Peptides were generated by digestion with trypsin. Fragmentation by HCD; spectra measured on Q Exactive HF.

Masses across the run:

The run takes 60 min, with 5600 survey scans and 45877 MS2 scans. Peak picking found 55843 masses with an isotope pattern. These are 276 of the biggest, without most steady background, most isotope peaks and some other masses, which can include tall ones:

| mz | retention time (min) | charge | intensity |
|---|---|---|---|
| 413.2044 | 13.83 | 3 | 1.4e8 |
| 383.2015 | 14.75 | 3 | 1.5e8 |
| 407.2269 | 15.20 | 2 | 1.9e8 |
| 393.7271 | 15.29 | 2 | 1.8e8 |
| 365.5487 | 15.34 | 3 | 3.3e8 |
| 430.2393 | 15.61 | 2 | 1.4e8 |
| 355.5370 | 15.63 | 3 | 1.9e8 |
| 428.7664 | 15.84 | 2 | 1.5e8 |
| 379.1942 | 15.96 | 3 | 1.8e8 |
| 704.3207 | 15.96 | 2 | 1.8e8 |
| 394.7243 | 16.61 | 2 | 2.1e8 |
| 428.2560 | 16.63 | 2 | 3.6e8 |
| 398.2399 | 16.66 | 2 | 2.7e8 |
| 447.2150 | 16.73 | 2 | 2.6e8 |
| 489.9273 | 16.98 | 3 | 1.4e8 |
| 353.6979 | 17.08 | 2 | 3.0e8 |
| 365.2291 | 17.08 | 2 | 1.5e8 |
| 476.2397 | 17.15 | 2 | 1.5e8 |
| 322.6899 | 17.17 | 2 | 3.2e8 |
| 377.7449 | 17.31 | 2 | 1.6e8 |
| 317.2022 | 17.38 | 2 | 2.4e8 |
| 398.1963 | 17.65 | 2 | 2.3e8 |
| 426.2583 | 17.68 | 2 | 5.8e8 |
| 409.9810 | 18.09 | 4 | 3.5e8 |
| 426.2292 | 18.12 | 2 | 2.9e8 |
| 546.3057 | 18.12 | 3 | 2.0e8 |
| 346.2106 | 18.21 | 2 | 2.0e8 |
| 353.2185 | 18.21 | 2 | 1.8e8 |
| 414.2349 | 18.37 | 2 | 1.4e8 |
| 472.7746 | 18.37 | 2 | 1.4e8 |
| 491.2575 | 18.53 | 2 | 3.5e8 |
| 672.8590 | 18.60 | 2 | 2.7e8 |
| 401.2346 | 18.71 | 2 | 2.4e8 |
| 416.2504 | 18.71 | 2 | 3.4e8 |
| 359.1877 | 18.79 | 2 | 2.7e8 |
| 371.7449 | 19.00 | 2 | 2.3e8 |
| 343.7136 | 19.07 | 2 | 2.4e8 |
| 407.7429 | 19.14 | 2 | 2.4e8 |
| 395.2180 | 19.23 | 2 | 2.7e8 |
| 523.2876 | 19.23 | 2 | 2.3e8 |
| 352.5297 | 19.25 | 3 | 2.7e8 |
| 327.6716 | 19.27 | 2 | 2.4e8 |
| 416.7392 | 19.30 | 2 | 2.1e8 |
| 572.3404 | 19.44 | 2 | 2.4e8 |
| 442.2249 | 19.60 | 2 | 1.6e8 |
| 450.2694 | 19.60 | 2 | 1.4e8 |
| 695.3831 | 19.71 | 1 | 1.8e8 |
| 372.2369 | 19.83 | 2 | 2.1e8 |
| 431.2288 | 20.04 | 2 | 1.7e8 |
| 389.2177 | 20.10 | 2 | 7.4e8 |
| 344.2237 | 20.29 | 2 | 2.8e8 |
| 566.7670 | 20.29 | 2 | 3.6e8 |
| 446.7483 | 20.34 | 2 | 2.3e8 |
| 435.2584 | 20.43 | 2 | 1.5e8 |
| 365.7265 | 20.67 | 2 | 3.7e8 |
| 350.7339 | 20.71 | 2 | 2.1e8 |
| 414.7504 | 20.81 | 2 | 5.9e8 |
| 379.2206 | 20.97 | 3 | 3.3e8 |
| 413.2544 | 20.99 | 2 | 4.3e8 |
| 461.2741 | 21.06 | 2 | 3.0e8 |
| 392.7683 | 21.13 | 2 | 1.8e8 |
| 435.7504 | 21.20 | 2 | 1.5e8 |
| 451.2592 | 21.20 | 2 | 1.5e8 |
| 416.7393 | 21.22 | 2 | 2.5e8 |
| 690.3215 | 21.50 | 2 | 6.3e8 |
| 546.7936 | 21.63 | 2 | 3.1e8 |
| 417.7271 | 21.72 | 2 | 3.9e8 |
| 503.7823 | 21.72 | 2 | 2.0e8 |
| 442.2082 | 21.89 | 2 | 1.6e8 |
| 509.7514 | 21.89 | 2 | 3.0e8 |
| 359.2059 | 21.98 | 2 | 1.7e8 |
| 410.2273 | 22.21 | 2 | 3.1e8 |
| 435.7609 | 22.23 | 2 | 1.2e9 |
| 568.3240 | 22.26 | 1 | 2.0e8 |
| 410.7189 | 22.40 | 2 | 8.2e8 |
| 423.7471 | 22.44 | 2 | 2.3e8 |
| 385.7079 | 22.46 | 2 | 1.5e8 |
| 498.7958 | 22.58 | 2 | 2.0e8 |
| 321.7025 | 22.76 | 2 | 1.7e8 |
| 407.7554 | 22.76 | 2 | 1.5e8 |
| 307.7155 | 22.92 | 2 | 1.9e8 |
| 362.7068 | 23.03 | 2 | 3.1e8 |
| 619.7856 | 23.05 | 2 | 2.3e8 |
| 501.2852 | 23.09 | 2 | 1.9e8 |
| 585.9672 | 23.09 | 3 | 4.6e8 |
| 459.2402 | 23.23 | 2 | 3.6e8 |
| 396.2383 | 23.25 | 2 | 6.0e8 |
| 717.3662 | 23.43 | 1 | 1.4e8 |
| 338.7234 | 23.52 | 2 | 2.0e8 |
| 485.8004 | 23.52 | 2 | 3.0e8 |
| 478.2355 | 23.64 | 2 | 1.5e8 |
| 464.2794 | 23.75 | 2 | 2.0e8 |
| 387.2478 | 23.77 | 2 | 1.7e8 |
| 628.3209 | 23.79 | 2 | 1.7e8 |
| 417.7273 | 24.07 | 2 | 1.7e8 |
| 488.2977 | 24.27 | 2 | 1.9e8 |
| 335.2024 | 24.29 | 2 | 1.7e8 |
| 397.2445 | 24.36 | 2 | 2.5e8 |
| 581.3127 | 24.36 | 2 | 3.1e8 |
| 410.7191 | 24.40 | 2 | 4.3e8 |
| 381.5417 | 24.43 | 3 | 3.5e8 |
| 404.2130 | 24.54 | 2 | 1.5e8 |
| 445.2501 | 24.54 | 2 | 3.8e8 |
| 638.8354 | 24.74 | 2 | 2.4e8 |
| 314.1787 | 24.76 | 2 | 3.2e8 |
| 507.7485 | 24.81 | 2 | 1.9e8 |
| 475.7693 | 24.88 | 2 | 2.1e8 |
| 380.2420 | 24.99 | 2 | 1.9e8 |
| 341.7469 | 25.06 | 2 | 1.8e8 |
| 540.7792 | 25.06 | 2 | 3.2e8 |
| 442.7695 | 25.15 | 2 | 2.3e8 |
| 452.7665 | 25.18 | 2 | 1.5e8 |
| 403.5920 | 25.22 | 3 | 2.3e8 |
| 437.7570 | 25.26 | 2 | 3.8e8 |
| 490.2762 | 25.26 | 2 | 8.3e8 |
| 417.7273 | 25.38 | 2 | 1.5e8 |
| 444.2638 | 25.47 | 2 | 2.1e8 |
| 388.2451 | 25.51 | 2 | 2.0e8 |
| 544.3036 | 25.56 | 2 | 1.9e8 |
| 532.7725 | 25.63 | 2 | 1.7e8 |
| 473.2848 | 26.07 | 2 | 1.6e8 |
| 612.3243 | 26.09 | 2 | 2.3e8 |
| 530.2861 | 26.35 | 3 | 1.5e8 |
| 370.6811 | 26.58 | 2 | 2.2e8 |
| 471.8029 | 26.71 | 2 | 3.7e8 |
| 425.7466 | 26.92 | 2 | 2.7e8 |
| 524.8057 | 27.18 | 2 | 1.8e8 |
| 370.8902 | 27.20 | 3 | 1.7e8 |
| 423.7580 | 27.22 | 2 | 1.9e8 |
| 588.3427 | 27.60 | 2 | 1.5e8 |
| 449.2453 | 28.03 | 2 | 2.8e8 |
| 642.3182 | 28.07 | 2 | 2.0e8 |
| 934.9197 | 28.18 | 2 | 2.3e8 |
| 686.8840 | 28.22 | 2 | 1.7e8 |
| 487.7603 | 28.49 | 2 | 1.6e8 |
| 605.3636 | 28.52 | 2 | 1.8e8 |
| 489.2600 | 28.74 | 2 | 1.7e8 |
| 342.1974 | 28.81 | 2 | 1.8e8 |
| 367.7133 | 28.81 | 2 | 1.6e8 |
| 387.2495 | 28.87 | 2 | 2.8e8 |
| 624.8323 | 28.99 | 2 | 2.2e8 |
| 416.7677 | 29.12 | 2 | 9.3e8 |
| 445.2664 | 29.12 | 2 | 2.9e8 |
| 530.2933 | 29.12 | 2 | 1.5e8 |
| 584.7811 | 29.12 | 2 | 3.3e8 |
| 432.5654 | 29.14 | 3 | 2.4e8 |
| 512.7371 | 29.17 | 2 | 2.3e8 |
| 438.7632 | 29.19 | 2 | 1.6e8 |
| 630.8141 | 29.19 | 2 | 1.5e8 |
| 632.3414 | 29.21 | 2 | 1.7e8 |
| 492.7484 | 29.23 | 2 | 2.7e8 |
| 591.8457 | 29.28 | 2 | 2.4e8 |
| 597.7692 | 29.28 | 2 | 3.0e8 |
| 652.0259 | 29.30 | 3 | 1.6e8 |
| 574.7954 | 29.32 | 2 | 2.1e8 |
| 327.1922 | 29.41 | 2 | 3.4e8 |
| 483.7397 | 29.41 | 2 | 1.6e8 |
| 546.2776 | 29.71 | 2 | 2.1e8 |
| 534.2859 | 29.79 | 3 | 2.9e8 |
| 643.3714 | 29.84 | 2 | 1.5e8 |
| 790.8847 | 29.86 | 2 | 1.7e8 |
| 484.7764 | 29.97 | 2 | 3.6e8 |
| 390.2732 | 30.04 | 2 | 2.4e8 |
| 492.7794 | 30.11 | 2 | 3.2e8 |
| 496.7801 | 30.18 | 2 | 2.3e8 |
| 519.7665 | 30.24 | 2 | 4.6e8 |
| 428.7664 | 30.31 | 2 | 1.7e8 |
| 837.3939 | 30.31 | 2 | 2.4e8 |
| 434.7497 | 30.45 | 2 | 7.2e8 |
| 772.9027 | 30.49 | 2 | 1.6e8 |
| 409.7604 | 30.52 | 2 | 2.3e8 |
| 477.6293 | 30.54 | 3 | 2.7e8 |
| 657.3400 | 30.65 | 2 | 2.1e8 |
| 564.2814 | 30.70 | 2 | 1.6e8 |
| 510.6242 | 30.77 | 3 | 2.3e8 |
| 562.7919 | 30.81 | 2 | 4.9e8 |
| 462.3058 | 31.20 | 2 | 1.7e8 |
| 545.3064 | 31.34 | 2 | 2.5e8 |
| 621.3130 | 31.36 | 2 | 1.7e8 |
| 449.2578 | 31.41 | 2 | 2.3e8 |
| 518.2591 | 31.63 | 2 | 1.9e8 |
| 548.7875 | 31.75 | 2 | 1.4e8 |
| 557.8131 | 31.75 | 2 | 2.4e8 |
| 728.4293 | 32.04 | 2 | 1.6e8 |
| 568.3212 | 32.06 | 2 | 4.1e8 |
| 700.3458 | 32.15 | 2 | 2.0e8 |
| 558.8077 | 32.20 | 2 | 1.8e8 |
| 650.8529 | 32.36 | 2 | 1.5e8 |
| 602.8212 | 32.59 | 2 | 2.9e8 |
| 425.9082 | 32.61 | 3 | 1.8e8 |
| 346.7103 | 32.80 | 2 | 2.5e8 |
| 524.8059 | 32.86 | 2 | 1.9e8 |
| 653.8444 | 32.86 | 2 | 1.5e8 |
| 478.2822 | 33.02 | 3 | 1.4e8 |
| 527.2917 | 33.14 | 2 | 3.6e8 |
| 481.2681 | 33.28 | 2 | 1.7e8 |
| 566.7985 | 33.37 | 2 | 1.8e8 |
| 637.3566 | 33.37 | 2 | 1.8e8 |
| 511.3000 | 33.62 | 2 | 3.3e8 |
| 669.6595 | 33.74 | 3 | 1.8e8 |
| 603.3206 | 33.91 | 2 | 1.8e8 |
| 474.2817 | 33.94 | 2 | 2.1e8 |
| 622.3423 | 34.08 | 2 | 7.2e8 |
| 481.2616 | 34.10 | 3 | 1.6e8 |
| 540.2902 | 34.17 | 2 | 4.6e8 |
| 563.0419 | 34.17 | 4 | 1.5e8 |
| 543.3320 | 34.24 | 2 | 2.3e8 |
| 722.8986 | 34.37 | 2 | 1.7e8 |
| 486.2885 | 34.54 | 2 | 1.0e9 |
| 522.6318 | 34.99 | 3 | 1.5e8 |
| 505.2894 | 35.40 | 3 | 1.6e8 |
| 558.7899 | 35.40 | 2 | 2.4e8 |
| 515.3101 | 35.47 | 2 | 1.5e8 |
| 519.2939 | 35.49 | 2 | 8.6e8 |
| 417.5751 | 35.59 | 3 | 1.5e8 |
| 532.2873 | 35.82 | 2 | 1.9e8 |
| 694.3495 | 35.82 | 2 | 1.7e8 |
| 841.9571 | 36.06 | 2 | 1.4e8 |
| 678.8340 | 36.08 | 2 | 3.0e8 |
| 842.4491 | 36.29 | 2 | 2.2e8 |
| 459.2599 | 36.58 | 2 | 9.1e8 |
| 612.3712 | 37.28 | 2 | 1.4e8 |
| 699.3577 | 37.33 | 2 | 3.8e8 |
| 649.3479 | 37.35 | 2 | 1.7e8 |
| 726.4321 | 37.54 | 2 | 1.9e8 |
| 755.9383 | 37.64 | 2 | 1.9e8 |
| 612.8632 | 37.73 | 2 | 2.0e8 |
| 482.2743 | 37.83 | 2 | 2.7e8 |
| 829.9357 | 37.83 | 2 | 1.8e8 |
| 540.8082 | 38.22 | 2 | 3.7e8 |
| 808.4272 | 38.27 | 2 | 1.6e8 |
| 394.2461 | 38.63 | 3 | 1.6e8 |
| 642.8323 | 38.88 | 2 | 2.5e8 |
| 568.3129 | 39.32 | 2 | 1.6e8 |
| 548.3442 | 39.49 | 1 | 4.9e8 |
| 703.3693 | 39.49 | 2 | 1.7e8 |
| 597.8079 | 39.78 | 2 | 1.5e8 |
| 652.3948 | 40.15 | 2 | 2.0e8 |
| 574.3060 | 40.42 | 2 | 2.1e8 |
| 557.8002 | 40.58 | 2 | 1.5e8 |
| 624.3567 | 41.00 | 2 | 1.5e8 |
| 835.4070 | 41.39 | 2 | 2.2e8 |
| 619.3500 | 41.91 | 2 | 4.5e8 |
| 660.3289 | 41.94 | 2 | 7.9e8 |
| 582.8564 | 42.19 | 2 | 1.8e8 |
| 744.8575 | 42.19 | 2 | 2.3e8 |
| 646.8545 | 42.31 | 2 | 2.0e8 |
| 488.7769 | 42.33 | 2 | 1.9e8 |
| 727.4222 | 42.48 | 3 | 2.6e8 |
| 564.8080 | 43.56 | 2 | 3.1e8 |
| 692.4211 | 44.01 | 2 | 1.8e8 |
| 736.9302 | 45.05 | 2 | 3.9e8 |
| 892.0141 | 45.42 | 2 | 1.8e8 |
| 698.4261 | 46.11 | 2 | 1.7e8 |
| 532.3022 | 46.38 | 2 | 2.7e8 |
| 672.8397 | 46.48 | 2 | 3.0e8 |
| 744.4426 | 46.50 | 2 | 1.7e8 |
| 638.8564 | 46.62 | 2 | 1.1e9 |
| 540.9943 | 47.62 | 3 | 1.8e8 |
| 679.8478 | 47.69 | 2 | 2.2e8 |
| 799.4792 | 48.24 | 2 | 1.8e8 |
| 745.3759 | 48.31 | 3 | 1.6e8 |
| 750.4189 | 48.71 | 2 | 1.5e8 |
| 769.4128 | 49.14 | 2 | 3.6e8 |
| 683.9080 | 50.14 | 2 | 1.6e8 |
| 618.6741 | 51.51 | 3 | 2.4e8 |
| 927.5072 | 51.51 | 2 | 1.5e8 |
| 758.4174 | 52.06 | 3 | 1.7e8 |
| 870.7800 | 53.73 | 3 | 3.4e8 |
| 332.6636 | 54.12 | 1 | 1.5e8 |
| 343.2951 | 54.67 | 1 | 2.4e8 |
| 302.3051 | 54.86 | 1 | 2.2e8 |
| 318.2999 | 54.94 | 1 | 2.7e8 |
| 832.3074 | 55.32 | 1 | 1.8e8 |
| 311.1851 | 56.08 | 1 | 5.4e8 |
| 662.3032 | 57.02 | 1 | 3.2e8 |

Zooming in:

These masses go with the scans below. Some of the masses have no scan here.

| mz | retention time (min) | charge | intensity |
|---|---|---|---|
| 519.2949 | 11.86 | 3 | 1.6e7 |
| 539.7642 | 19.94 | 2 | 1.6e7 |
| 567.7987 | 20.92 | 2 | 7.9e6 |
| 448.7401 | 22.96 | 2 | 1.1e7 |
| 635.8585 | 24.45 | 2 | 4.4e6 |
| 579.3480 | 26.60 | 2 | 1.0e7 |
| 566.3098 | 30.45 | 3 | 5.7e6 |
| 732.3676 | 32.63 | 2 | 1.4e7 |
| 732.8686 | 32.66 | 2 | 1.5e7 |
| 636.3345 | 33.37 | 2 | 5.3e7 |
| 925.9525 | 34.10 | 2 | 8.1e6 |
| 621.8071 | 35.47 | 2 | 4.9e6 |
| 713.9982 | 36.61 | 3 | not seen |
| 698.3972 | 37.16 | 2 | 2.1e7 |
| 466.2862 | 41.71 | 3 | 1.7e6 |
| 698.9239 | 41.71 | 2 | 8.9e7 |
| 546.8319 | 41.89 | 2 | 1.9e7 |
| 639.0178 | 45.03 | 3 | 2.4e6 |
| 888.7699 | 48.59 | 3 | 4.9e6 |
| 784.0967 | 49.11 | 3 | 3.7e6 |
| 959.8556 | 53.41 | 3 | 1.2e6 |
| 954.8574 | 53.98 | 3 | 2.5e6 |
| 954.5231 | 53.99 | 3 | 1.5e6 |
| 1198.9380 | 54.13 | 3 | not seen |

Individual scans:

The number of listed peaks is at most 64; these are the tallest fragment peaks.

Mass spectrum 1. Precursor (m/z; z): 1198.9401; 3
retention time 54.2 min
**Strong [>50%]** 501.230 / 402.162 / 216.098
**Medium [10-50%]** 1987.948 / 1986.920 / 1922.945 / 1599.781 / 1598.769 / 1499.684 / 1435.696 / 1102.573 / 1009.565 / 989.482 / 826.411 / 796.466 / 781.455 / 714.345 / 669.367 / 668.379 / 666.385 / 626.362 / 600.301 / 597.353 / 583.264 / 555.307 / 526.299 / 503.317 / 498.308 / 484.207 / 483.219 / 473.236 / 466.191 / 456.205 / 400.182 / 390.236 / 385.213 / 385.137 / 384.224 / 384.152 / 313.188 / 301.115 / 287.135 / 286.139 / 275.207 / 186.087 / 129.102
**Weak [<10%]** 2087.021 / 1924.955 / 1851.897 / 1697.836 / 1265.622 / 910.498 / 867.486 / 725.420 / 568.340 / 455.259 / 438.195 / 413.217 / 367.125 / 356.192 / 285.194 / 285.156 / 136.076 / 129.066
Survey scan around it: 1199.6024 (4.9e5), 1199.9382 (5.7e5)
Annotated peaks: internal AG at 129.066, y1-18 at 129.102, imm(Y) at 136.076, internal NA at 186.087, b2 at 216.098, y2 at 275.207, internal GGVA at 285.156, internal ADV at 286.139, b3 at 287.135, internal NAD at 301.115, internal VVGG at 313.188, b4-18 at 384.152, b4-17 at 385.137, y3 at 390.236, internal NADV at 400.182, b4 at 402.162, a5 at 473.236, b5-18 at 483.219, b5-17 at 484.207, b5 at 501.230, y4 at 503.317, b6-17 at 583.264, b6 at 600.301, y5 at 666.385, b8 at 714.345, y6 at 826.411, y7 at 989.482, y8 at 1102.573, y9 at 1265.622, y11-64 at 1435.696, y11 at 1499.684, y12 at 1598.769, y12 M+1 at 1599.781, y13 at 1697.836, y15-64 at 1851.897, y16-64 at 1922.945, y16 at 1986.920
Candidates:
* TNADVVGGVAAGIAALEVAAM[+15.9949]VVSM[+15.9949]YLYC[+57.0215]YLDKK: 0.99

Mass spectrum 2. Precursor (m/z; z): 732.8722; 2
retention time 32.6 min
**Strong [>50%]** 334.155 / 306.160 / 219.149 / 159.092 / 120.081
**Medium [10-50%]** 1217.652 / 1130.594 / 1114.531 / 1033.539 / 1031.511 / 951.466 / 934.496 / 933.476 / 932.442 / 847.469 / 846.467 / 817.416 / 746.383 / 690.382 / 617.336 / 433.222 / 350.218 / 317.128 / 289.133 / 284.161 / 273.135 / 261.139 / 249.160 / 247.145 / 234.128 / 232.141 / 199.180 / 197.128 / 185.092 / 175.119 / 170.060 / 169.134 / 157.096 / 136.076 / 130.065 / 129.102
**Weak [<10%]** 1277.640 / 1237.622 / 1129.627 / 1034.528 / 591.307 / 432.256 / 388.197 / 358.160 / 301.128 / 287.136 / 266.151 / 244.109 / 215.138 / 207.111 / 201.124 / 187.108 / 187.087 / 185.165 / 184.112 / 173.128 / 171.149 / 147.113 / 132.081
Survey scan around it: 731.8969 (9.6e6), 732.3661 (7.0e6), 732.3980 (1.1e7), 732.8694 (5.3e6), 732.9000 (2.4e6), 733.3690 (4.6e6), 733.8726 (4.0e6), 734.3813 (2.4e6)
Annotated peaks: imm(F) at 120.081, internal VG-28 at 129.102, internal VG at 157.096, imm(W) at 159.092, internal TV-28 at 173.128, y1 at 175.119, internal TV at 201.124, internal FV-28 at 219.149, y2 at 232.141, internal FV at 247.145, internal GQT at 287.136, a2 at 306.160, b2 at 334.155, y4 at 432.256, b3 at 433.222, y6 at 617.336, y7 at 746.383, y8 at 817.416, y9 at 932.442, y10 at 1031.511, y12 at 1277.640
Candidates:
* WFVVDAEGQTVGR as its M+1 isotope: 0.99

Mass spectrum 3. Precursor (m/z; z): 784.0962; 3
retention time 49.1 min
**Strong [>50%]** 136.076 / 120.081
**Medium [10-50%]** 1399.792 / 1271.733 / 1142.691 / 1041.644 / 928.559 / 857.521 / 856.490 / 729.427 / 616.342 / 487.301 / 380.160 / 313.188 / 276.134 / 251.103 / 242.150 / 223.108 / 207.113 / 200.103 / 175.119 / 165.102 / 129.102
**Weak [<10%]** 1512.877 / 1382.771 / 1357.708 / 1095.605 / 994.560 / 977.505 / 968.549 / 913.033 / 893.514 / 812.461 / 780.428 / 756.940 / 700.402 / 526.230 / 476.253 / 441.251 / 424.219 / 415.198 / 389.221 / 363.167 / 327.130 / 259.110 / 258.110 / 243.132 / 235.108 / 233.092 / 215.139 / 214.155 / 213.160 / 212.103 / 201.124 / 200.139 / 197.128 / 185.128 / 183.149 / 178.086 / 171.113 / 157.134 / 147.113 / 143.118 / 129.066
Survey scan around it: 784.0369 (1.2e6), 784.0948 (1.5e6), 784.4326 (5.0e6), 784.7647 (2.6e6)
Annotated peaks: imm(F) at 120.081, imm(Y) at 136.076, internal LA-28 at 157.134, y1 at 175.119, internal LA at 185.128, internal TI-18 at 197.128, internal AQ at 200.103, internal AK at 200.139, internal SF-28 at 207.113, internal QL-28 at 214.155, internal TI at 215.139, a2 at 223.108, b2-18 at 233.092, internal SF at 235.108, internal QL at 242.150, internal LE at 243.132, b2 at 251.103, internal QE at 258.110, internal FQ at 276.134, internal QLA at 313.188, internal SFQ at 363.167, b3-18 at 380.160, internal FQL at 389.221, internal SFQL at 476.253, y4 at 487.301, b4 at 526.230, y5 at 616.342, y12(2+) at 700.402, y6 at 729.427, y13(2+) at 756.940, y14-17(2+) at 812.461, y15(2+) at 856.490, y7 at 857.521, y16(2+) at 913.033, y8 at 928.559, y17-17(2+) at 968.549, y9 at 1041.644, y10 at 1142.691, y11 at 1271.733, y12-17 at 1382.771, y12 at 1399.792, y13 at 1512.877
Candidates:
* YSFQLAQIQETIAKLEAQLR: 0.99

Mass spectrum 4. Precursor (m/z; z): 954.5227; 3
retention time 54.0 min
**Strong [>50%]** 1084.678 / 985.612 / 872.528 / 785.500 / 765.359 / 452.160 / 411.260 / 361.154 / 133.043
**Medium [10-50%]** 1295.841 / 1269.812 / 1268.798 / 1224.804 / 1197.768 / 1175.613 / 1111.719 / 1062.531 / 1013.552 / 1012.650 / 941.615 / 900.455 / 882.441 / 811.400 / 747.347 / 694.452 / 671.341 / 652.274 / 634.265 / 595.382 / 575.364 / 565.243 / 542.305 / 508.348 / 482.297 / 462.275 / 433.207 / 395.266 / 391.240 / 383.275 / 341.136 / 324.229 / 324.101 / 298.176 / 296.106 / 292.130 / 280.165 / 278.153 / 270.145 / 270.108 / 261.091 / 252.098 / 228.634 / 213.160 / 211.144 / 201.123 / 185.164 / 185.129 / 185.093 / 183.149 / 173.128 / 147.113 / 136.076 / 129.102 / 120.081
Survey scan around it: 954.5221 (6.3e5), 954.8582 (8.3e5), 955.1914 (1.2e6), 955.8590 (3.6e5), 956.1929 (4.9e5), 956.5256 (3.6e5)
Annotated peaks: y1-18 at 129.102, imm(C(cam)) at 133.043, imm(Y) at 136.076, y1 at 147.113, a2 at 173.128, internal LP-28 at 183.149, internal PS at 185.093, internal AI at 185.129, internal IV-28 at 185.164, b2 at 201.123, internal LP at 211.144, internal IV at 213.160, internal ME at 261.091, y2 at 278.153, internal LPS-18 at 280.165, internal YQ at 292.130, internal C[+57.0215]Y-28 at 296.106, internal LPS at 298.176, internal C[+57.0215]Y at 324.101, internal PLI at 324.229, b3 at 361.154, y3 at 391.240, internal PLIA at 395.266, internal LPSL at 411.260, internal C[+57.0215]YQ at 452.160, y4 at 462.275, internal PLIAL at 508.348, internal PSLLM at 542.305, internal LC[+57.0215]YQ at 565.243, y5 at 575.364, b5-18 at 634.265, b5 at 652.274, internal PSLLME at 671.341, b6-18 at 747.347, b6 at 765.359, y7 at 785.500, y8 at 872.528, y9 at 985.612, b9 at 1062.531, y10 at 1084.678, b10 at 1175.613, y11 at 1197.768, y12 at 1268.798, y12 M+1 at 1269.812
Candidates:
* SLC[+57.0215]YQLPSLLMEGTAIVISPLIALMK: 0.99

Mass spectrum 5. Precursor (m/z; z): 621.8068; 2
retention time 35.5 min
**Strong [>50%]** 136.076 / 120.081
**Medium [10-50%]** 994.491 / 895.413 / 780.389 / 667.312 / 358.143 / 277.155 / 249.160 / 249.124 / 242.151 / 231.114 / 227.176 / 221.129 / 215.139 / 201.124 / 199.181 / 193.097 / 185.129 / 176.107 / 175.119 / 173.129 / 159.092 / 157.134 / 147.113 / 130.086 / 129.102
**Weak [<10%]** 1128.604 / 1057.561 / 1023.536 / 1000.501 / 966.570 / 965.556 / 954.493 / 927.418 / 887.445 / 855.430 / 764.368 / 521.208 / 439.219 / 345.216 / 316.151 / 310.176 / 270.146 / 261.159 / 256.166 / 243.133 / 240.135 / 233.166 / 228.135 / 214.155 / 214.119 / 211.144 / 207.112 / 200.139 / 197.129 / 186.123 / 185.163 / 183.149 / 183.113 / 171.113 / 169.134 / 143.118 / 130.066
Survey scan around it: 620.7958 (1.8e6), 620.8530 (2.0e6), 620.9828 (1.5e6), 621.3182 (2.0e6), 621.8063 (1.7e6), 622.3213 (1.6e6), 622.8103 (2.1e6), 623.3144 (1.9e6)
Annotated peaks: imm(F) at 120.081, y1-18 at 129.102, y1-17 at 130.086, imm(Y) at 136.076, y1 at 147.113, internal TV-28 at 173.129, internal TV-18 at 183.113, internal LP-28 at 183.149, internal TV at 201.124, internal LP at 211.144, a2 at 221.129, b2-18 at 231.114, b2 at 249.124, y2 at 310.176, internal TVD at 316.151, internal PME at 358.143, y3 at 439.219, internal PMEY at 521.208, y5 at 667.312, y6 at 780.389, y8 at 994.491
Candidates:
* FTVDLPMEYK: 0.99

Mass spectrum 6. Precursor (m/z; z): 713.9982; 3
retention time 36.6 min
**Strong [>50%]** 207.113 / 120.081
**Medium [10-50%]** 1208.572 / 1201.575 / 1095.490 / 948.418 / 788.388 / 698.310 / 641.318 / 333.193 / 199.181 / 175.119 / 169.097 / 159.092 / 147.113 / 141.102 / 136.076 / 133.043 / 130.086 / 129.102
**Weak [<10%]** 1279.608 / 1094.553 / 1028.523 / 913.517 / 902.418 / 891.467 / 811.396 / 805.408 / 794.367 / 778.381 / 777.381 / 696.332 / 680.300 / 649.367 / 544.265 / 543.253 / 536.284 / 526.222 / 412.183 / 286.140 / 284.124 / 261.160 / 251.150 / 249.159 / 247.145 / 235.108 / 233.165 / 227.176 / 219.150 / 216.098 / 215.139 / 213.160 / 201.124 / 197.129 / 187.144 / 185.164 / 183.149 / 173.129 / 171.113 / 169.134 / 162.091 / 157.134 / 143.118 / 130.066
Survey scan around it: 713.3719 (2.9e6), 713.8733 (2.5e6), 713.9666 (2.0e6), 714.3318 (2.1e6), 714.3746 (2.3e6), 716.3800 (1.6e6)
Annotated peaks: imm(F) at 120.081, imm(C(cam)) at 133.043, internal PA-28 at 141.102, internal PA at 169.097, y1 at 175.119, a2 at 207.113, internal NT at 216.098, internal LF-28 at 233.165, b2 at 235.108, internal LF at 261.160, internal PAD at 284.124, internal PADQ at 412.183, internal PADQN at 526.222, y4 at 544.265, y5 at 641.318, y6 at 788.388, y7 at 948.418, y8 at 1095.490, y9 at 1208.572, y10 at 1279.608
Candidates:
* SFPADQNTALFC[+57.0215]FPTHMR: 0.99

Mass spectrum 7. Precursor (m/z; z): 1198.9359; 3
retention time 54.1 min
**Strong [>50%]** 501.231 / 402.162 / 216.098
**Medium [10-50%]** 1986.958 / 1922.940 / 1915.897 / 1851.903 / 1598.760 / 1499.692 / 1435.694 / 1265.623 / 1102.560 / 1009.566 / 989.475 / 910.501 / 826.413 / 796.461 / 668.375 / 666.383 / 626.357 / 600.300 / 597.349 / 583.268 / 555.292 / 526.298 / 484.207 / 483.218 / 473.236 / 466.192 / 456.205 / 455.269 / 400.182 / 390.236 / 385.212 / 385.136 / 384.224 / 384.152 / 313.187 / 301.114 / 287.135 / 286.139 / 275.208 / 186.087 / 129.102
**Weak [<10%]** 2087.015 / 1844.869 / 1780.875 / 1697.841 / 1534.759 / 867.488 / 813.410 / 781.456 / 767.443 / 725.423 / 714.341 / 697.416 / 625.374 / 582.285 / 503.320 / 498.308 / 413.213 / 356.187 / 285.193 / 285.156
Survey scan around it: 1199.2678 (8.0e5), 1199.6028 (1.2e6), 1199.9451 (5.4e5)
Same precursor as scan 1 and at about the same time. Shared peaks include that scan's y5, y6, y7, y8, y9, y11, y12 and y13.
Annotated peaks: y1-18 at 129.102, internal NA at 186.087, b2 at 216.098, y2 at 275.208, internal GGVA at 285.156, internal ADV at 286.139, b3 at 287.135, internal NAD at 301.114, internal VVGG at 313.187, b4-18 at 384.152, b4-17 at 385.136, internal ADVV at 385.212, y3 at 390.236, internal NADV at 400.182, b4 at 402.162, a5 at 473.236, b5-18 at 483.218, b5-17 at 484.207, b5 at 501.231, y4 at 503.320, b6-18 at 582.285, b6-17 at 583.268, b6 at 600.300, y5 at 666.383, b8 at 714.341, b9 at 813.410, y6 at 826.413, y7 at 989.475, y8 at 1102.560, y9 at 1265.623, y11-64 at 1435.694, y11 at 1499.692, y12-64 at 1534.759, y12 at 1598.760, y13 at 1697.841, y14-64 at 1780.875, y14 at 1844.869, y15-64 at 1851.903, y15 at 1915.897, y16-64 at 1922.940
Candidates:
* TNADVVGGVAAGIAALEVAAM[+15.9949]VVSM[+15.9949]YLYC[+57.0215]YLDKK: 0.99

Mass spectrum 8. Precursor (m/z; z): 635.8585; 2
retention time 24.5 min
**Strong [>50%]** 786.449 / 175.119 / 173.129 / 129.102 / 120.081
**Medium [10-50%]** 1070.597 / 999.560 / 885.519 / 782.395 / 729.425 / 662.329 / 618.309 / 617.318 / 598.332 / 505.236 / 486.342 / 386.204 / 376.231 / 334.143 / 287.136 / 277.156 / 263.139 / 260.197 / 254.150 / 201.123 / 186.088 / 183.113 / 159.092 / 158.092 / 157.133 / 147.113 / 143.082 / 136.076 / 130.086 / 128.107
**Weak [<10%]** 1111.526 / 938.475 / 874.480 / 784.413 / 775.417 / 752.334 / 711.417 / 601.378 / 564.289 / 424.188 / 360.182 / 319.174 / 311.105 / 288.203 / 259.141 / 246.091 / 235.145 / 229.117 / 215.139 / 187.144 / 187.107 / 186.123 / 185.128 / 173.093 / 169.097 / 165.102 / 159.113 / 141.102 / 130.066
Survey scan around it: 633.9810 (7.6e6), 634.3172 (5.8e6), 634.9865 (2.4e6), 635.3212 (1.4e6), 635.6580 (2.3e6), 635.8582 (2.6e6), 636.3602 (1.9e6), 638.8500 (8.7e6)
Annotated peaks: y1-17 at 158.092, a2 at 173.129, y1 at 175.119, b2-18 at 183.113, b2 at 201.123, b3-18 at 254.150, internal TAN at 287.136, y2 at 288.203, b4 at 386.204, y4 at 486.342, y6-18 at 711.417, y6 at 729.425, y7 at 786.449, y8 at 885.519, y9 at 999.560, y10 at 1070.597
Candidates:
* VTANVGQDVVLR: 0.99

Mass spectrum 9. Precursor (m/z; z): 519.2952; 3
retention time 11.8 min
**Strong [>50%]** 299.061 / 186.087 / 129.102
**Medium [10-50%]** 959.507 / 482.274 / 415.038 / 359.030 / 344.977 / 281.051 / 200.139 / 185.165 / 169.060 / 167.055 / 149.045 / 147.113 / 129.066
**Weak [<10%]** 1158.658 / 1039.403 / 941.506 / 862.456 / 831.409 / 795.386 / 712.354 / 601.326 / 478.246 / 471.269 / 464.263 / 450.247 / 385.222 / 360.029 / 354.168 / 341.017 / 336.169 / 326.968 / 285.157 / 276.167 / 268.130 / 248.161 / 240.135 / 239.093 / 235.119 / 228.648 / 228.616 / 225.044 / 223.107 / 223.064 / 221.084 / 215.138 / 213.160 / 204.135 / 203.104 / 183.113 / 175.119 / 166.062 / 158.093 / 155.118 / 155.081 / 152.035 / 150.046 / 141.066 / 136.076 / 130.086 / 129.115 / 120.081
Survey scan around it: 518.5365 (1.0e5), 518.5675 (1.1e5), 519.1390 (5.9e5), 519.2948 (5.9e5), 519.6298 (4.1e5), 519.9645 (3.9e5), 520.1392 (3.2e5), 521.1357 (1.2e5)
Annotated peaks: -
Candidates: not identified

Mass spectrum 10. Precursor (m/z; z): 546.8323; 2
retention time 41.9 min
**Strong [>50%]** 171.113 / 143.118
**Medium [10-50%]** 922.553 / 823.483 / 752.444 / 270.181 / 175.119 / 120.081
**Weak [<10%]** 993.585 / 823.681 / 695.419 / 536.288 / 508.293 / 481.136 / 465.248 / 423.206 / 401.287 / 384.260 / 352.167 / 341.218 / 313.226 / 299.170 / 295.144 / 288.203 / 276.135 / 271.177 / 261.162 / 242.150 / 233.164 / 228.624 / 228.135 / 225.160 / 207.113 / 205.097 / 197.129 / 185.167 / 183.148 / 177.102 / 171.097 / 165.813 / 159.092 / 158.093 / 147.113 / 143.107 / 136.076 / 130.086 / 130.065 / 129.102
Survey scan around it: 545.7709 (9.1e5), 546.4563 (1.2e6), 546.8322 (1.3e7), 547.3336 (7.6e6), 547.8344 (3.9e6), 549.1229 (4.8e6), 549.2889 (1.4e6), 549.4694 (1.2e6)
Annotated peaks: imm(F) at 120.081, a2 at 143.118, y1-17 at 158.093, b2 at 171.113, y1 at 175.119, internal GF-28 at 177.102, internal GF at 205.097, internal VAG at 228.135, internal FI-28 at 233.164, internal AVA at 242.150, internal FI at 261.162, b3 at 270.181, y2-17 at 271.177, internal AGF at 276.135, y2 at 288.203, internal FF at 295.144, internal AVAG at 299.170, a4 at 313.226, b4 at 341.218, internal GFF at 352.167, y3-17 at 384.260, y3 at 401.287, internal GFFI at 465.248, y5 at 695.419, y6 at 752.444, y7 at 823.483, y8 at 922.553, y9 at 993.585
Candidates:
* VAVAGFFIIR: 0.99

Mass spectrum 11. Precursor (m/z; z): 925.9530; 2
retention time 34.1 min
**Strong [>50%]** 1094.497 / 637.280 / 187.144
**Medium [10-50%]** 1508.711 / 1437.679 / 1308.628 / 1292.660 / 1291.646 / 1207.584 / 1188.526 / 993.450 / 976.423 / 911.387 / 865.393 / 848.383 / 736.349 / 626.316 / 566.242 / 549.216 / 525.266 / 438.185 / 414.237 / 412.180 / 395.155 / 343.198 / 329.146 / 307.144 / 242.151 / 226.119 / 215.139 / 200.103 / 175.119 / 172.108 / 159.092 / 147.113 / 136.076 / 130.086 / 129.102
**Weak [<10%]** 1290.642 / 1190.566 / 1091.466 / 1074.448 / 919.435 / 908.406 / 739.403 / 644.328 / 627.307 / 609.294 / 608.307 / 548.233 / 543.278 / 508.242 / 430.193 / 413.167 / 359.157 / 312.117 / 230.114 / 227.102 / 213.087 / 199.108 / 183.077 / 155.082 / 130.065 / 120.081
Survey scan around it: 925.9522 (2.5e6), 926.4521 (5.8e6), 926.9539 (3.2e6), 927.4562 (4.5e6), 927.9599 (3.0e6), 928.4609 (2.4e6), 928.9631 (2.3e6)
Annotated peaks: y1-18 at 129.102, y1-17 at 130.086, y1 at 147.113, internal QA-28 at 172.108, a2 at 187.144, internal QA at 200.103, b2 at 215.139, internal TQ at 230.114, internal IQ at 242.151, y2 at 307.144, internal QAE at 329.146, b3 at 343.198, internal TQE at 359.157, b4 at 414.237, internal QAET at 430.193, y3 at 438.185, b5-18 at 525.266, b5 at 543.278, y4-18 at 548.233, y4-17 at 549.216, y4 at 566.242, b6-18 at 626.316, y5 at 637.280, b6 at 644.328, y6 at 736.349, b7-18 at 739.403, y7 at 865.393, y8-17 at 976.423, y8 at 993.450, y9 at 1094.497, y10-17 at 1190.566, y10 at 1207.584, y11 at 1308.628, y12 at 1437.679, y13 at 1508.711
Candidates:
* TIQAETITQEVAQMC[+57.0215]K: 0.99

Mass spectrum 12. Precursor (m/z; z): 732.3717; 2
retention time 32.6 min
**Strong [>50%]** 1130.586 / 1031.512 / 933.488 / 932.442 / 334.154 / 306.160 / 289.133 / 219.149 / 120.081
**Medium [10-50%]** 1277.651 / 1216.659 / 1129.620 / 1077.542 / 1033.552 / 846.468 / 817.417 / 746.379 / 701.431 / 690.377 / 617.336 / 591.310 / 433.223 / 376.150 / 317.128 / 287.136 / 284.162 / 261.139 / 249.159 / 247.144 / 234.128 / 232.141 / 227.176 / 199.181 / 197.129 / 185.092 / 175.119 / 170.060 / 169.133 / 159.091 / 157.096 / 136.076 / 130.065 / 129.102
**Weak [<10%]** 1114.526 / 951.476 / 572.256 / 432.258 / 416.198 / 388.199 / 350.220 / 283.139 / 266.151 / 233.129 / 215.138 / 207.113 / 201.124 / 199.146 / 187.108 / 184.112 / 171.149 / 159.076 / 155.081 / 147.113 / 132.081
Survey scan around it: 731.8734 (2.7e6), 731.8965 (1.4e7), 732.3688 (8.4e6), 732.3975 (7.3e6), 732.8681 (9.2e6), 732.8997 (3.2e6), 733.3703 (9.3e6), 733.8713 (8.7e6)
Annotated peaks: imm(F) at 120.081, internal VG-28 at 129.102, internal VG at 157.096, imm(W) at 159.091, internal VV-28 at 171.149, y1 at 175.119, internal VV at 199.146, internal TV at 201.124, y2 at 232.141, internal GQT at 287.136, a2 at 306.160, b2 at 334.154, y4 at 432.258, b3 at 433.223, y6 at 617.336, y7 at 746.379, y8 at 817.417, y9 at 932.442, y10 at 1031.512, y11 at 1130.586, y12 at 1277.651
Candidates:
* WFVVDAEGQTVGR: 0.90
Further peaks fit a co-eluting peptide: FVSPVSGVVTSVER (2+, m/z 731.90): b2 at 247.144, y5 at 591.310, y6 at 690.377, y8 at 846.468, y11 at 1129.620, y12 at 1216.659

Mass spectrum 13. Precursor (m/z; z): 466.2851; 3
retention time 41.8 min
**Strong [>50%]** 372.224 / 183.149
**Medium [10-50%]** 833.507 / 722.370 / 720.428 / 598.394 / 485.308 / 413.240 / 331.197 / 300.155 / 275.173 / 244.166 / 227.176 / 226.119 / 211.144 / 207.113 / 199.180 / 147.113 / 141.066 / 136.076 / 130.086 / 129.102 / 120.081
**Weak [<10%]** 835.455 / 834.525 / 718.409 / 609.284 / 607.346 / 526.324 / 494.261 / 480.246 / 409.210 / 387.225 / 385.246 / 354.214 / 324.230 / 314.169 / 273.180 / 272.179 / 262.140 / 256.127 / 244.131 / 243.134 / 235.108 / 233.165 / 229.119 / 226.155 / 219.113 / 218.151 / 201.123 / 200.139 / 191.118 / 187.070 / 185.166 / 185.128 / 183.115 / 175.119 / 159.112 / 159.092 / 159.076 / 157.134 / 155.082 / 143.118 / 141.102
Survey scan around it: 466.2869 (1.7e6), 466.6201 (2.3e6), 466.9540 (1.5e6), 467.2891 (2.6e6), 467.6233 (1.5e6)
Annotated peaks: y1-18 at 129.102, y1-17 at 130.086, y1 at 147.113, a2 at 159.076, b2 at 187.070, y2-18 at 200.139, y2-17 at 201.123, y2 at 218.151, internal PGA at 226.119, y3 at 275.173, b3 at 300.155, internal LIP at 324.230, y4-18 at 354.214, y4 at 372.224, a4 at 385.246, internal ISSV at 387.225, b4 at 413.240, y5 at 485.308, b5 at 526.324, y6 at 598.394
Candidates:
* ADLLISSVLIPGAK: 0.99

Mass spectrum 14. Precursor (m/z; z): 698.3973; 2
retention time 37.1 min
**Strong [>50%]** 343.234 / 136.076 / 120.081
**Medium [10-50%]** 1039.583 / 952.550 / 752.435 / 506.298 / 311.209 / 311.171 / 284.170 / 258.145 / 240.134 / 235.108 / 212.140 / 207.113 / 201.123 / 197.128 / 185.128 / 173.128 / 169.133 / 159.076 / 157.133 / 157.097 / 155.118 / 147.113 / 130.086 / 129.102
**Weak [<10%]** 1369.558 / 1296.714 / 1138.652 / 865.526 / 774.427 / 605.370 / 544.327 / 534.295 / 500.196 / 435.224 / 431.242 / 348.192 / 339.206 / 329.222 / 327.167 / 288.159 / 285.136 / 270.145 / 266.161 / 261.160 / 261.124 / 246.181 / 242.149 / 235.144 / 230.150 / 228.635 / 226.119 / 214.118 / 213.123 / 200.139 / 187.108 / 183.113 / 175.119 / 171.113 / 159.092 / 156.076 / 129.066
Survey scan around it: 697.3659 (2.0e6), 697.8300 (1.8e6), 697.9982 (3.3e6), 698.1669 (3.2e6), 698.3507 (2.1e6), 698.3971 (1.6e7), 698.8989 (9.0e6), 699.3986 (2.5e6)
Annotated peaks: imm(F) at 120.081, a2 at 129.102, y1-17 at 130.086, imm(Y) at 136.076, y1 at 147.113, b2 at 157.097, internal GT at 159.076, internal PV-28 at 169.133, internal TV-28 at 173.128, internal TV-18 at 183.113, internal VS at 187.108, internal PV at 197.128, internal TV at 201.123, a3 at 230.150, b3-18 at 240.134, y2 at 246.181, b3 at 258.145, internal YP at 261.124, internal LF at 261.160, b4-18 at 339.206, y3 at 343.234, internal SLF at 348.192, internal SSLF at 435.224, y4 at 506.298, y5 at 605.370, y6 at 752.435, y7 at 865.526, y8 at 952.550, y9 at 1039.583, y10 at 1138.652, y12 at 1296.714
Candidates:
* VGTVSSLFVYPVK: 0.99

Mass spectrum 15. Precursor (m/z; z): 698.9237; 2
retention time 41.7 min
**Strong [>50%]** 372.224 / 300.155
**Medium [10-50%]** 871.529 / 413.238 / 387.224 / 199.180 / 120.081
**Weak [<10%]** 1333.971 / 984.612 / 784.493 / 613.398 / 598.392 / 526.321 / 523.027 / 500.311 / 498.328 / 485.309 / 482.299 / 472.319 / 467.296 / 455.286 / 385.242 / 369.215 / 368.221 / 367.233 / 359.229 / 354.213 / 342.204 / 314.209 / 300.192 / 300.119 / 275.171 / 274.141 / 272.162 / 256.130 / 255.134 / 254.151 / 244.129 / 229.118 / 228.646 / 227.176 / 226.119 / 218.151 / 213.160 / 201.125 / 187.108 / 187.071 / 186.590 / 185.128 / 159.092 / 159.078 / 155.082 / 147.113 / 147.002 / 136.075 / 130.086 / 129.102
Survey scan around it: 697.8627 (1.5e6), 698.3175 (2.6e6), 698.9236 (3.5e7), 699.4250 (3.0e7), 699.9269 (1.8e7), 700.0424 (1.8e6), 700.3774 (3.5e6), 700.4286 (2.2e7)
Same neutral mass as scan 13, at another charge and at about the same time. Shared peaks include that scan's b4, b5, y1, y2, y3, y4, y5 and y6.
Annotated peaks: y1-18 at 129.102, y1-17 at 130.086, y1 at 147.113, internal PG at 155.082, a2 at 159.078, b2 at 187.071, internal SV at 187.108, internal LL-28 at 199.180, y2-17 at 201.125, internal VL at 213.160, y2 at 218.151, internal PGA at 226.119, internal LL at 227.176, internal DL at 229.118, internal SSV-18 at 256.130, a3 at 272.162, internal SSV at 274.141, y3 at 275.171, b3 at 300.155, internal SVL at 300.192, internal LIS at 314.209, internal DLL at 342.204, y4-18 at 354.213, y4 at 372.224, a4 at 385.242, internal ISSV at 387.224, b4 at 413.238, internal DLLI at 455.286, y5 at 485.309, a5 at 498.328, b5 at 526.321, y6 at 598.392, y8 at 784.493, y9 at 871.529, y10 at 984.612
Candidates:
* ADLLISSVLIPGAK: 0.99

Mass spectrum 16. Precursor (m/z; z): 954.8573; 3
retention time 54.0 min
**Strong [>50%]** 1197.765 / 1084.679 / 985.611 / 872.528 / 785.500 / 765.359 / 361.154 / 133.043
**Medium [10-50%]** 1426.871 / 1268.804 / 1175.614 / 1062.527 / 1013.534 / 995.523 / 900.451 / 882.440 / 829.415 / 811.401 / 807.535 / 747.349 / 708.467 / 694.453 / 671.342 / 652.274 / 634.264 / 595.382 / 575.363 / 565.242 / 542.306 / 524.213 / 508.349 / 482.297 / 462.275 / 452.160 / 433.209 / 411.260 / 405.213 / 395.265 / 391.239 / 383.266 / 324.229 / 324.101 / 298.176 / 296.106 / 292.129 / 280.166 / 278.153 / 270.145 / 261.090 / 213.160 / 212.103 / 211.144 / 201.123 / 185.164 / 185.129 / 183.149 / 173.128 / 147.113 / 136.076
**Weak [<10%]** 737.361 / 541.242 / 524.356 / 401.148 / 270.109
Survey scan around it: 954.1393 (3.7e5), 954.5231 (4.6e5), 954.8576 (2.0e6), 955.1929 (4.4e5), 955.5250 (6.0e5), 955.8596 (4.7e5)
Annotated peaks: imm(C(cam)) at 133.043, imm(Y) at 136.076, y1 at 147.113, a2 at 173.128, internal LP-28 at 183.149, internal AI at 185.129, internal IV-28 at 185.164, b2 at 201.123, internal LP at 211.144, internal IV at 213.160, internal ME at 261.090, y2 at 278.153, internal LPS-18 at 280.166, internal YQ at 292.129, internal C[+57.0215]Y-28 at 296.106, internal LPS at 298.176, internal C[+57.0215]Y at 324.101, internal PLI at 324.229, b3 at 361.154, y3 at 391.239, internal PLIA at 395.265, internal YQL at 405.213, internal LPSL at 411.260, internal C[+57.0215]YQ at 452.160, y4 at 462.275, internal PLIAL at 508.349, b4 at 524.213, internal LC[+57.0215]YQ at 565.242, y5 at 575.363, b5-18 at 634.264, b5 at 652.274, internal PSLLME at 671.342, a6 at 737.361, b6-18 at 747.349, b6 at 765.359, y7 at 785.500, y8 at 872.528, y9 at 985.611, b9 at 1062.527, y10 at 1084.679, b10 at 1175.614, y11 at 1197.765, y12 at 1268.804, y14 at 1426.871
Candidates:
* SLC[+57.0215]YQLPSLLMEGTAIVISPLIALMK as its M+1 isotope: 0.99

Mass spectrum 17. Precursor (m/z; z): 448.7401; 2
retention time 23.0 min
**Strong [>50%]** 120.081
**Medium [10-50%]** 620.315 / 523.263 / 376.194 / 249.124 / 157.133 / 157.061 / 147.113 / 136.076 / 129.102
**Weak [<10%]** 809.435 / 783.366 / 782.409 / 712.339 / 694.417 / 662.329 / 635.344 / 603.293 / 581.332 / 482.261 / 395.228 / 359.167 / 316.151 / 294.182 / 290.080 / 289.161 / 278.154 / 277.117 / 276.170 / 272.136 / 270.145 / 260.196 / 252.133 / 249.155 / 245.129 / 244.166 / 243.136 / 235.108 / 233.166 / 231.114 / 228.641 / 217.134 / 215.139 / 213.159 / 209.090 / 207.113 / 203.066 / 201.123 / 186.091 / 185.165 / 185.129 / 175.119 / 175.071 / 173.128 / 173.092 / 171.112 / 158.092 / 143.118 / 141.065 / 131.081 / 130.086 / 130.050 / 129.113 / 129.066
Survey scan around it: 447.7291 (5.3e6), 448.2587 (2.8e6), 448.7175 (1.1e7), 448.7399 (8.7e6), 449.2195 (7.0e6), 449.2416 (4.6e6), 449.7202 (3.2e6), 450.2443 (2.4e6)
Annotated peaks: imm(F) at 120.081, y1-18 at 129.102, y1-17 at 130.086, y1 at 147.113, a2 at 175.071, internal IV-28 at 185.165, b2 at 203.066, internal IV at 213.159, internal TF-18 at 231.114, internal TF at 249.124, y2-18 at 276.170, y2 at 294.182, b3 at 316.151, y3 at 395.228, y4 at 482.261, y5 at 581.332, b6 at 603.293, y6 at 694.417, y7 at 809.435
Candidates:
* SDIVSTFK: 0.99

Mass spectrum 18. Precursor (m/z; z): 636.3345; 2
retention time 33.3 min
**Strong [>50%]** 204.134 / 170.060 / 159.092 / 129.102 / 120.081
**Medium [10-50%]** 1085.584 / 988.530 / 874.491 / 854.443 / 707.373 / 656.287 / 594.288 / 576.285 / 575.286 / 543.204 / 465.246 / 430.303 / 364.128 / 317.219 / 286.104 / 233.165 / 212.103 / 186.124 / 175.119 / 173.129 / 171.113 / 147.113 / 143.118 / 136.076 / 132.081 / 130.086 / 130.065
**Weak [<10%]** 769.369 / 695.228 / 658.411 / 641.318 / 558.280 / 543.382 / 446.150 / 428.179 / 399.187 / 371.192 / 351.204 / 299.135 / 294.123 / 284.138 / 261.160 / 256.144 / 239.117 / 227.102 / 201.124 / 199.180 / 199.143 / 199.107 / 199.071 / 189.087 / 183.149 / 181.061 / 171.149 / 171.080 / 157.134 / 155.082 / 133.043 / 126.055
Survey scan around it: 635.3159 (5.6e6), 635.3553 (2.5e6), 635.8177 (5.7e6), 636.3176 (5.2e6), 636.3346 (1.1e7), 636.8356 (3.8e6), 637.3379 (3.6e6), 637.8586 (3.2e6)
Annotated peaks: y1-18 at 129.102, y1-17 at 130.086, y1 at 147.113, imm(W) at 159.092, y2-18 at 186.124, y2 at 204.134, a2 at 256.144, b2 at 284.138, internal PNS at 299.135, y3 at 317.219, internal PNSE at 428.179, y4 at 430.303, internal NSED at 446.150, internal PNSED at 543.204, y5 at 543.382, internal PNSEDI at 656.287, y6 at 658.411, y8 at 874.491, y9 at 988.530, y10 at 1085.584
Candidates:
* WPNSEDIILGK: 0.99

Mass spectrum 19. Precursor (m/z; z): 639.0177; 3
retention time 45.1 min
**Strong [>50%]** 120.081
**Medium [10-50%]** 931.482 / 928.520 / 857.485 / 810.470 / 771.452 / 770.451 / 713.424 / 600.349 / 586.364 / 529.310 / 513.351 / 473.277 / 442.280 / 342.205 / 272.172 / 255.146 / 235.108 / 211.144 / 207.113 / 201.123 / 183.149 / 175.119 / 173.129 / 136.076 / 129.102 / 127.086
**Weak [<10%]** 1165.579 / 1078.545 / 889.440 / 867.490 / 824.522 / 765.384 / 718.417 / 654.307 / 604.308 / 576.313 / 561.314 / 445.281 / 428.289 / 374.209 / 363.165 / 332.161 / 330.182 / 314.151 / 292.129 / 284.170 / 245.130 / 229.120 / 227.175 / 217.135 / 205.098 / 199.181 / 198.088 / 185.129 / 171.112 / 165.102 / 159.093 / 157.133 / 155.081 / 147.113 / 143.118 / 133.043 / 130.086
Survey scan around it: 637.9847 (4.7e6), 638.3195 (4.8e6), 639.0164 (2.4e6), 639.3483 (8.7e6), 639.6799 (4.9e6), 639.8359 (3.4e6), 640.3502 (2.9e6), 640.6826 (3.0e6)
Annotated peaks: imm(F) at 120.081, y1-18 at 129.102, y1-17 at 130.086, imm(Y) at 136.076, y1 at 147.113, a2 at 183.149, y2-17 at 201.123, b2 at 211.144, internal PFS-18 at 314.151, internal PFS at 332.161, b3 at 374.209, y4 at 428.289, a4 at 445.281, b4 at 473.277, b5 at 586.364, y7 at 713.424, y8 at 810.470, y9 at 867.490
Candidates:
* PLYVIPFSMGPPTSPLAK: 0.99

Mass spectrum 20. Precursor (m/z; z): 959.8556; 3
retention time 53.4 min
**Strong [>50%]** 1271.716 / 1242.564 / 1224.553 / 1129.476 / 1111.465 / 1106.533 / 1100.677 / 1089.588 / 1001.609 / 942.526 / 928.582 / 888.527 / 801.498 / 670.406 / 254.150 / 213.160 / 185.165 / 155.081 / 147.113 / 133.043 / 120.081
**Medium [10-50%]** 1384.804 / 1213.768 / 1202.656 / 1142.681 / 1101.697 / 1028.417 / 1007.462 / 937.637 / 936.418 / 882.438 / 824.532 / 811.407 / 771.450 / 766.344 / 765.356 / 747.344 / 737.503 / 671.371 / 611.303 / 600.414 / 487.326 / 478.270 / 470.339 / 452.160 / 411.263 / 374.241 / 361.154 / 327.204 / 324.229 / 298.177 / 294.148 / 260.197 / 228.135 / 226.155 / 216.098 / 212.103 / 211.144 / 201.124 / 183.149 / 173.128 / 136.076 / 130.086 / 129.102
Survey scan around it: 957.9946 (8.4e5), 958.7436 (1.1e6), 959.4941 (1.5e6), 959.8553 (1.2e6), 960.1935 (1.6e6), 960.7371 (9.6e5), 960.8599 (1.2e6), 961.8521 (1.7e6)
Compared with scan 4, the neutral mass is about 16.00 Da heavier. Recurring here: scan 4's b2, b3, b6 and y1. Moved by the same mass: that scan's y2 to 294.148, y4 to 478.270, y7 to 801.498, y8 to 888.527, y9 to 1001.609.
Annotated peaks: y1-18 at 129.102, y1-17 at 130.086, imm(C(cam)) at 133.043, imm(Y) at 136.076, y1 at 147.113, a2 at 173.128, b2 at 201.124, y2 at 294.148, internal LPS at 298.177, internal PLI at 324.229, b3 at 361.154, internal LPSL at 411.263, internal C[+57.0215]YQ at 452.160, y4 at 478.270, b6-18 at 747.344, b6 at 765.356, y7 at 801.498, y8 at 888.527, y9 at 1001.609, y10 at 1100.677, y11 at 1213.768
Candidates:
* SLC[+57.0215]YQLPSLLMEGTAIVISPLIALM[+15.9949]K: 0.90

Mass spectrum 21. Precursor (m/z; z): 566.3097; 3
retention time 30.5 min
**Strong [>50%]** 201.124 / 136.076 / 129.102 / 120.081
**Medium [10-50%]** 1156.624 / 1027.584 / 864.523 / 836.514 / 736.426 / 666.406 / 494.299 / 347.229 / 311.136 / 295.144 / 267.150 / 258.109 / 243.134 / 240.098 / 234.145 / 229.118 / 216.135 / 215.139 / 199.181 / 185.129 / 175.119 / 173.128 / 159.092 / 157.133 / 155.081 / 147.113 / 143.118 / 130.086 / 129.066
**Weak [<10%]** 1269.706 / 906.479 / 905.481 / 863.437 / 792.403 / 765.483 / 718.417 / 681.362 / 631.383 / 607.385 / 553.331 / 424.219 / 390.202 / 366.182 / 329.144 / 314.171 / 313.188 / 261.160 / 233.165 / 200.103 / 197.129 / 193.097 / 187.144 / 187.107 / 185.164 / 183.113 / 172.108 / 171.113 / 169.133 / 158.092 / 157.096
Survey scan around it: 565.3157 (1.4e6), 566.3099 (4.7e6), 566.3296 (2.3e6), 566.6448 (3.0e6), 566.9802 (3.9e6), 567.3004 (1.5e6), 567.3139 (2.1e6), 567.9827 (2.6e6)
Annotated peaks: imm(F) at 120.081, y1-18 at 129.102, y1-17 at 130.086, imm(Y) at 136.076, y1 at 147.113, internal AL-28 at 157.133, internal QA-28 at 172.108, internal AL at 185.129, internal QA at 200.103, a2 at 201.124, internal LE-28 at 215.139, y2-18 at 216.135, b2 at 229.118, internal IF-28 at 233.165, y2 at 234.145, internal EQ-18 at 240.098, internal LE at 243.134, internal EQ at 258.109, internal IF at 261.160, internal EQA-18 at 311.136, internal QAL at 313.188, internal ALE at 314.171, internal EQA at 329.144, y3 at 347.229, internal EIF at 390.202, y4 at 494.299, y5 at 607.385, y6-18 at 718.417, y6 at 736.426, y7 at 864.523, y8 at 1027.584, y9 at 1156.624, y10 at 1269.706
Candidates:
* VEQALEYKEIFISK: 0.99

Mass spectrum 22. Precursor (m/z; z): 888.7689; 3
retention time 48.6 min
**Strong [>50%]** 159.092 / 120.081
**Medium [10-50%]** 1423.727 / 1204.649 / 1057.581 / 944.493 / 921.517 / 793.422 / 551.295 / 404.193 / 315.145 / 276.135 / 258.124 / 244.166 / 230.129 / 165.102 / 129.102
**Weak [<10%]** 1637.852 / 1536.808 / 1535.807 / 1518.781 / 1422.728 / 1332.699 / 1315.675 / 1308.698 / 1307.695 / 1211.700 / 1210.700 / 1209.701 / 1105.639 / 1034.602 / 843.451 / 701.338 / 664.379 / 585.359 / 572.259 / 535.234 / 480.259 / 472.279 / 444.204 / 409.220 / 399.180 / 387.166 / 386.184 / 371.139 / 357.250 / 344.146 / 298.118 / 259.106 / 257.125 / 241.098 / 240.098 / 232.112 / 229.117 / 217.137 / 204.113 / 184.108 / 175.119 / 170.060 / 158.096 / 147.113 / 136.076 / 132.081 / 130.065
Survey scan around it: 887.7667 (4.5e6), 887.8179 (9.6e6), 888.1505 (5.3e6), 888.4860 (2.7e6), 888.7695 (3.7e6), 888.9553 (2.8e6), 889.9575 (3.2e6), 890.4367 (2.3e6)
Annotated peaks: imm(F) at 120.081, y1 at 175.119, internal ID at 229.117, internal QQ at 257.125, b2-18 at 258.124, b2-17 at 259.106, b2 at 276.135, internal IDD at 344.146, b3-18 at 386.184, b3-17 at 387.166, b3 at 404.193, y3 at 409.220, y4 at 480.259, b4 at 535.234, y5 at 551.295, y6 at 664.379, y7 at 793.422, y8 at 921.517, y9 at 1034.602, y10 at 1105.639, y12 at 1307.695, y12 M+1 at 1308.698, y13 at 1422.728, y13 M+1 at 1423.727, y14-17 at 1518.781, y14 at 1535.807, y14 M+1 at 1536.808
Candidates:
* FQQMIDDFTLDSDAIKEIAASFR as its M+3 isotope: 0.99

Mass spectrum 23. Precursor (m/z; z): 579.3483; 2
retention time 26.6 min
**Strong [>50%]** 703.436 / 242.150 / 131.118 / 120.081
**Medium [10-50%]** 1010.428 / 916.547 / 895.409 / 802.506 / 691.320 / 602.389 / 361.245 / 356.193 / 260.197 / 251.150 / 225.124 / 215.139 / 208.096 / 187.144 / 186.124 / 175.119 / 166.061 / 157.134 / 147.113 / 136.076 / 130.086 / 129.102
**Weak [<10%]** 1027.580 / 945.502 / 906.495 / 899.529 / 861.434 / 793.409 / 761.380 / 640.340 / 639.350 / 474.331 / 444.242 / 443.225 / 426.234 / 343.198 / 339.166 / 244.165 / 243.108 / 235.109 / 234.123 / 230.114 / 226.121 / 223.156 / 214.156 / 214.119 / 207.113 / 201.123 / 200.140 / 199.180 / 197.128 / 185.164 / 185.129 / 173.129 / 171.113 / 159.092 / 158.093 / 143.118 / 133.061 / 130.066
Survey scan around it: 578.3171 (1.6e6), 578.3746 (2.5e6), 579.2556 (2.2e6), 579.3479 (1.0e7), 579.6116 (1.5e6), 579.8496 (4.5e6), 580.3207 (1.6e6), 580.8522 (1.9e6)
Annotated peaks: y1-18 at 129.102, y1-17 at 130.086, y1 at 147.113, a2 at 214.156, b2-17 at 225.124, internal TGA at 230.114, b2 at 242.150, y2 at 260.197, b3-17 at 339.166, internal TGAI at 343.198, b3 at 356.193, y3 at 361.245, internal QNVT at 443.225, y4 at 474.331, y6 at 602.389, y7 at 703.436, y8 at 802.506, y9-17 at 899.529, y9 at 916.547, y10-17 at 1027.580
Candidates:
* LQNVTGAITLK: 0.99

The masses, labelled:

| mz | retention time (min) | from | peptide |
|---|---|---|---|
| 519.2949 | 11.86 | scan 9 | unassigned |
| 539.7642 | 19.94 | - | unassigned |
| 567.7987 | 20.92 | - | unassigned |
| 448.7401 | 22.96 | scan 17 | SDIVSTFK |
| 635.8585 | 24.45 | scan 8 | VTANVGQDVVLR |
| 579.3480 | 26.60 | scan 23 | LQNVTGAITLK |
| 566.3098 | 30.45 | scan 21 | VEQALEYKEIFISK |
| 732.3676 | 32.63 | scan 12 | WFVVDAEGQTVGR |
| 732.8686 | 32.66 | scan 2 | WFVVDAEGQTVGR as its M+1 isotope |
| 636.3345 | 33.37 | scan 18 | WPNSEDIILGK |
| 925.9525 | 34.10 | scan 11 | TIQAETITQEVAQMC[+57.0215]K |
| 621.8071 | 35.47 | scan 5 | FTVDLPMEYK |
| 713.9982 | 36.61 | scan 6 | SFPADQNTALFC[+57.0215]FPTHMR |
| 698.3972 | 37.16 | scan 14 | VGTVSSLFVYPVK |
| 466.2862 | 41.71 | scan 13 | ADLLISSVLIPGAK |
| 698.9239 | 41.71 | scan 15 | ADLLISSVLIPGAK |
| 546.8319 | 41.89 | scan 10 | VAVAGFFIIR |
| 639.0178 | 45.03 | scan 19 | PLYVIPFSMGPPTSPLAK |
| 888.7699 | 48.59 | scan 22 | FQQMIDDFTLDSDAIKEIAASFR as its M+3 isotope |
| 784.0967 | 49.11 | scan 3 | YSFQLAQIQETIAKLEAQLR |
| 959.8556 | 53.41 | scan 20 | SLC[+57.0215]YQLPSLLMEGTAIVISPLIALM[+15.9949]K |
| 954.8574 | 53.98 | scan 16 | SLC[+57.0215]YQLPSLLMEGTAIVISPLIALMK as its M+1 isotope |
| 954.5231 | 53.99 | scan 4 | SLC[+57.0215]YQLPSLLMEGTAIVISPLIALMK |
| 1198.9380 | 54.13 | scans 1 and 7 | TNADVVGGVAAGIAALEVAAM[+15.9949]VVSM[+15.9949]YLYC[+57.0215]YLDKK |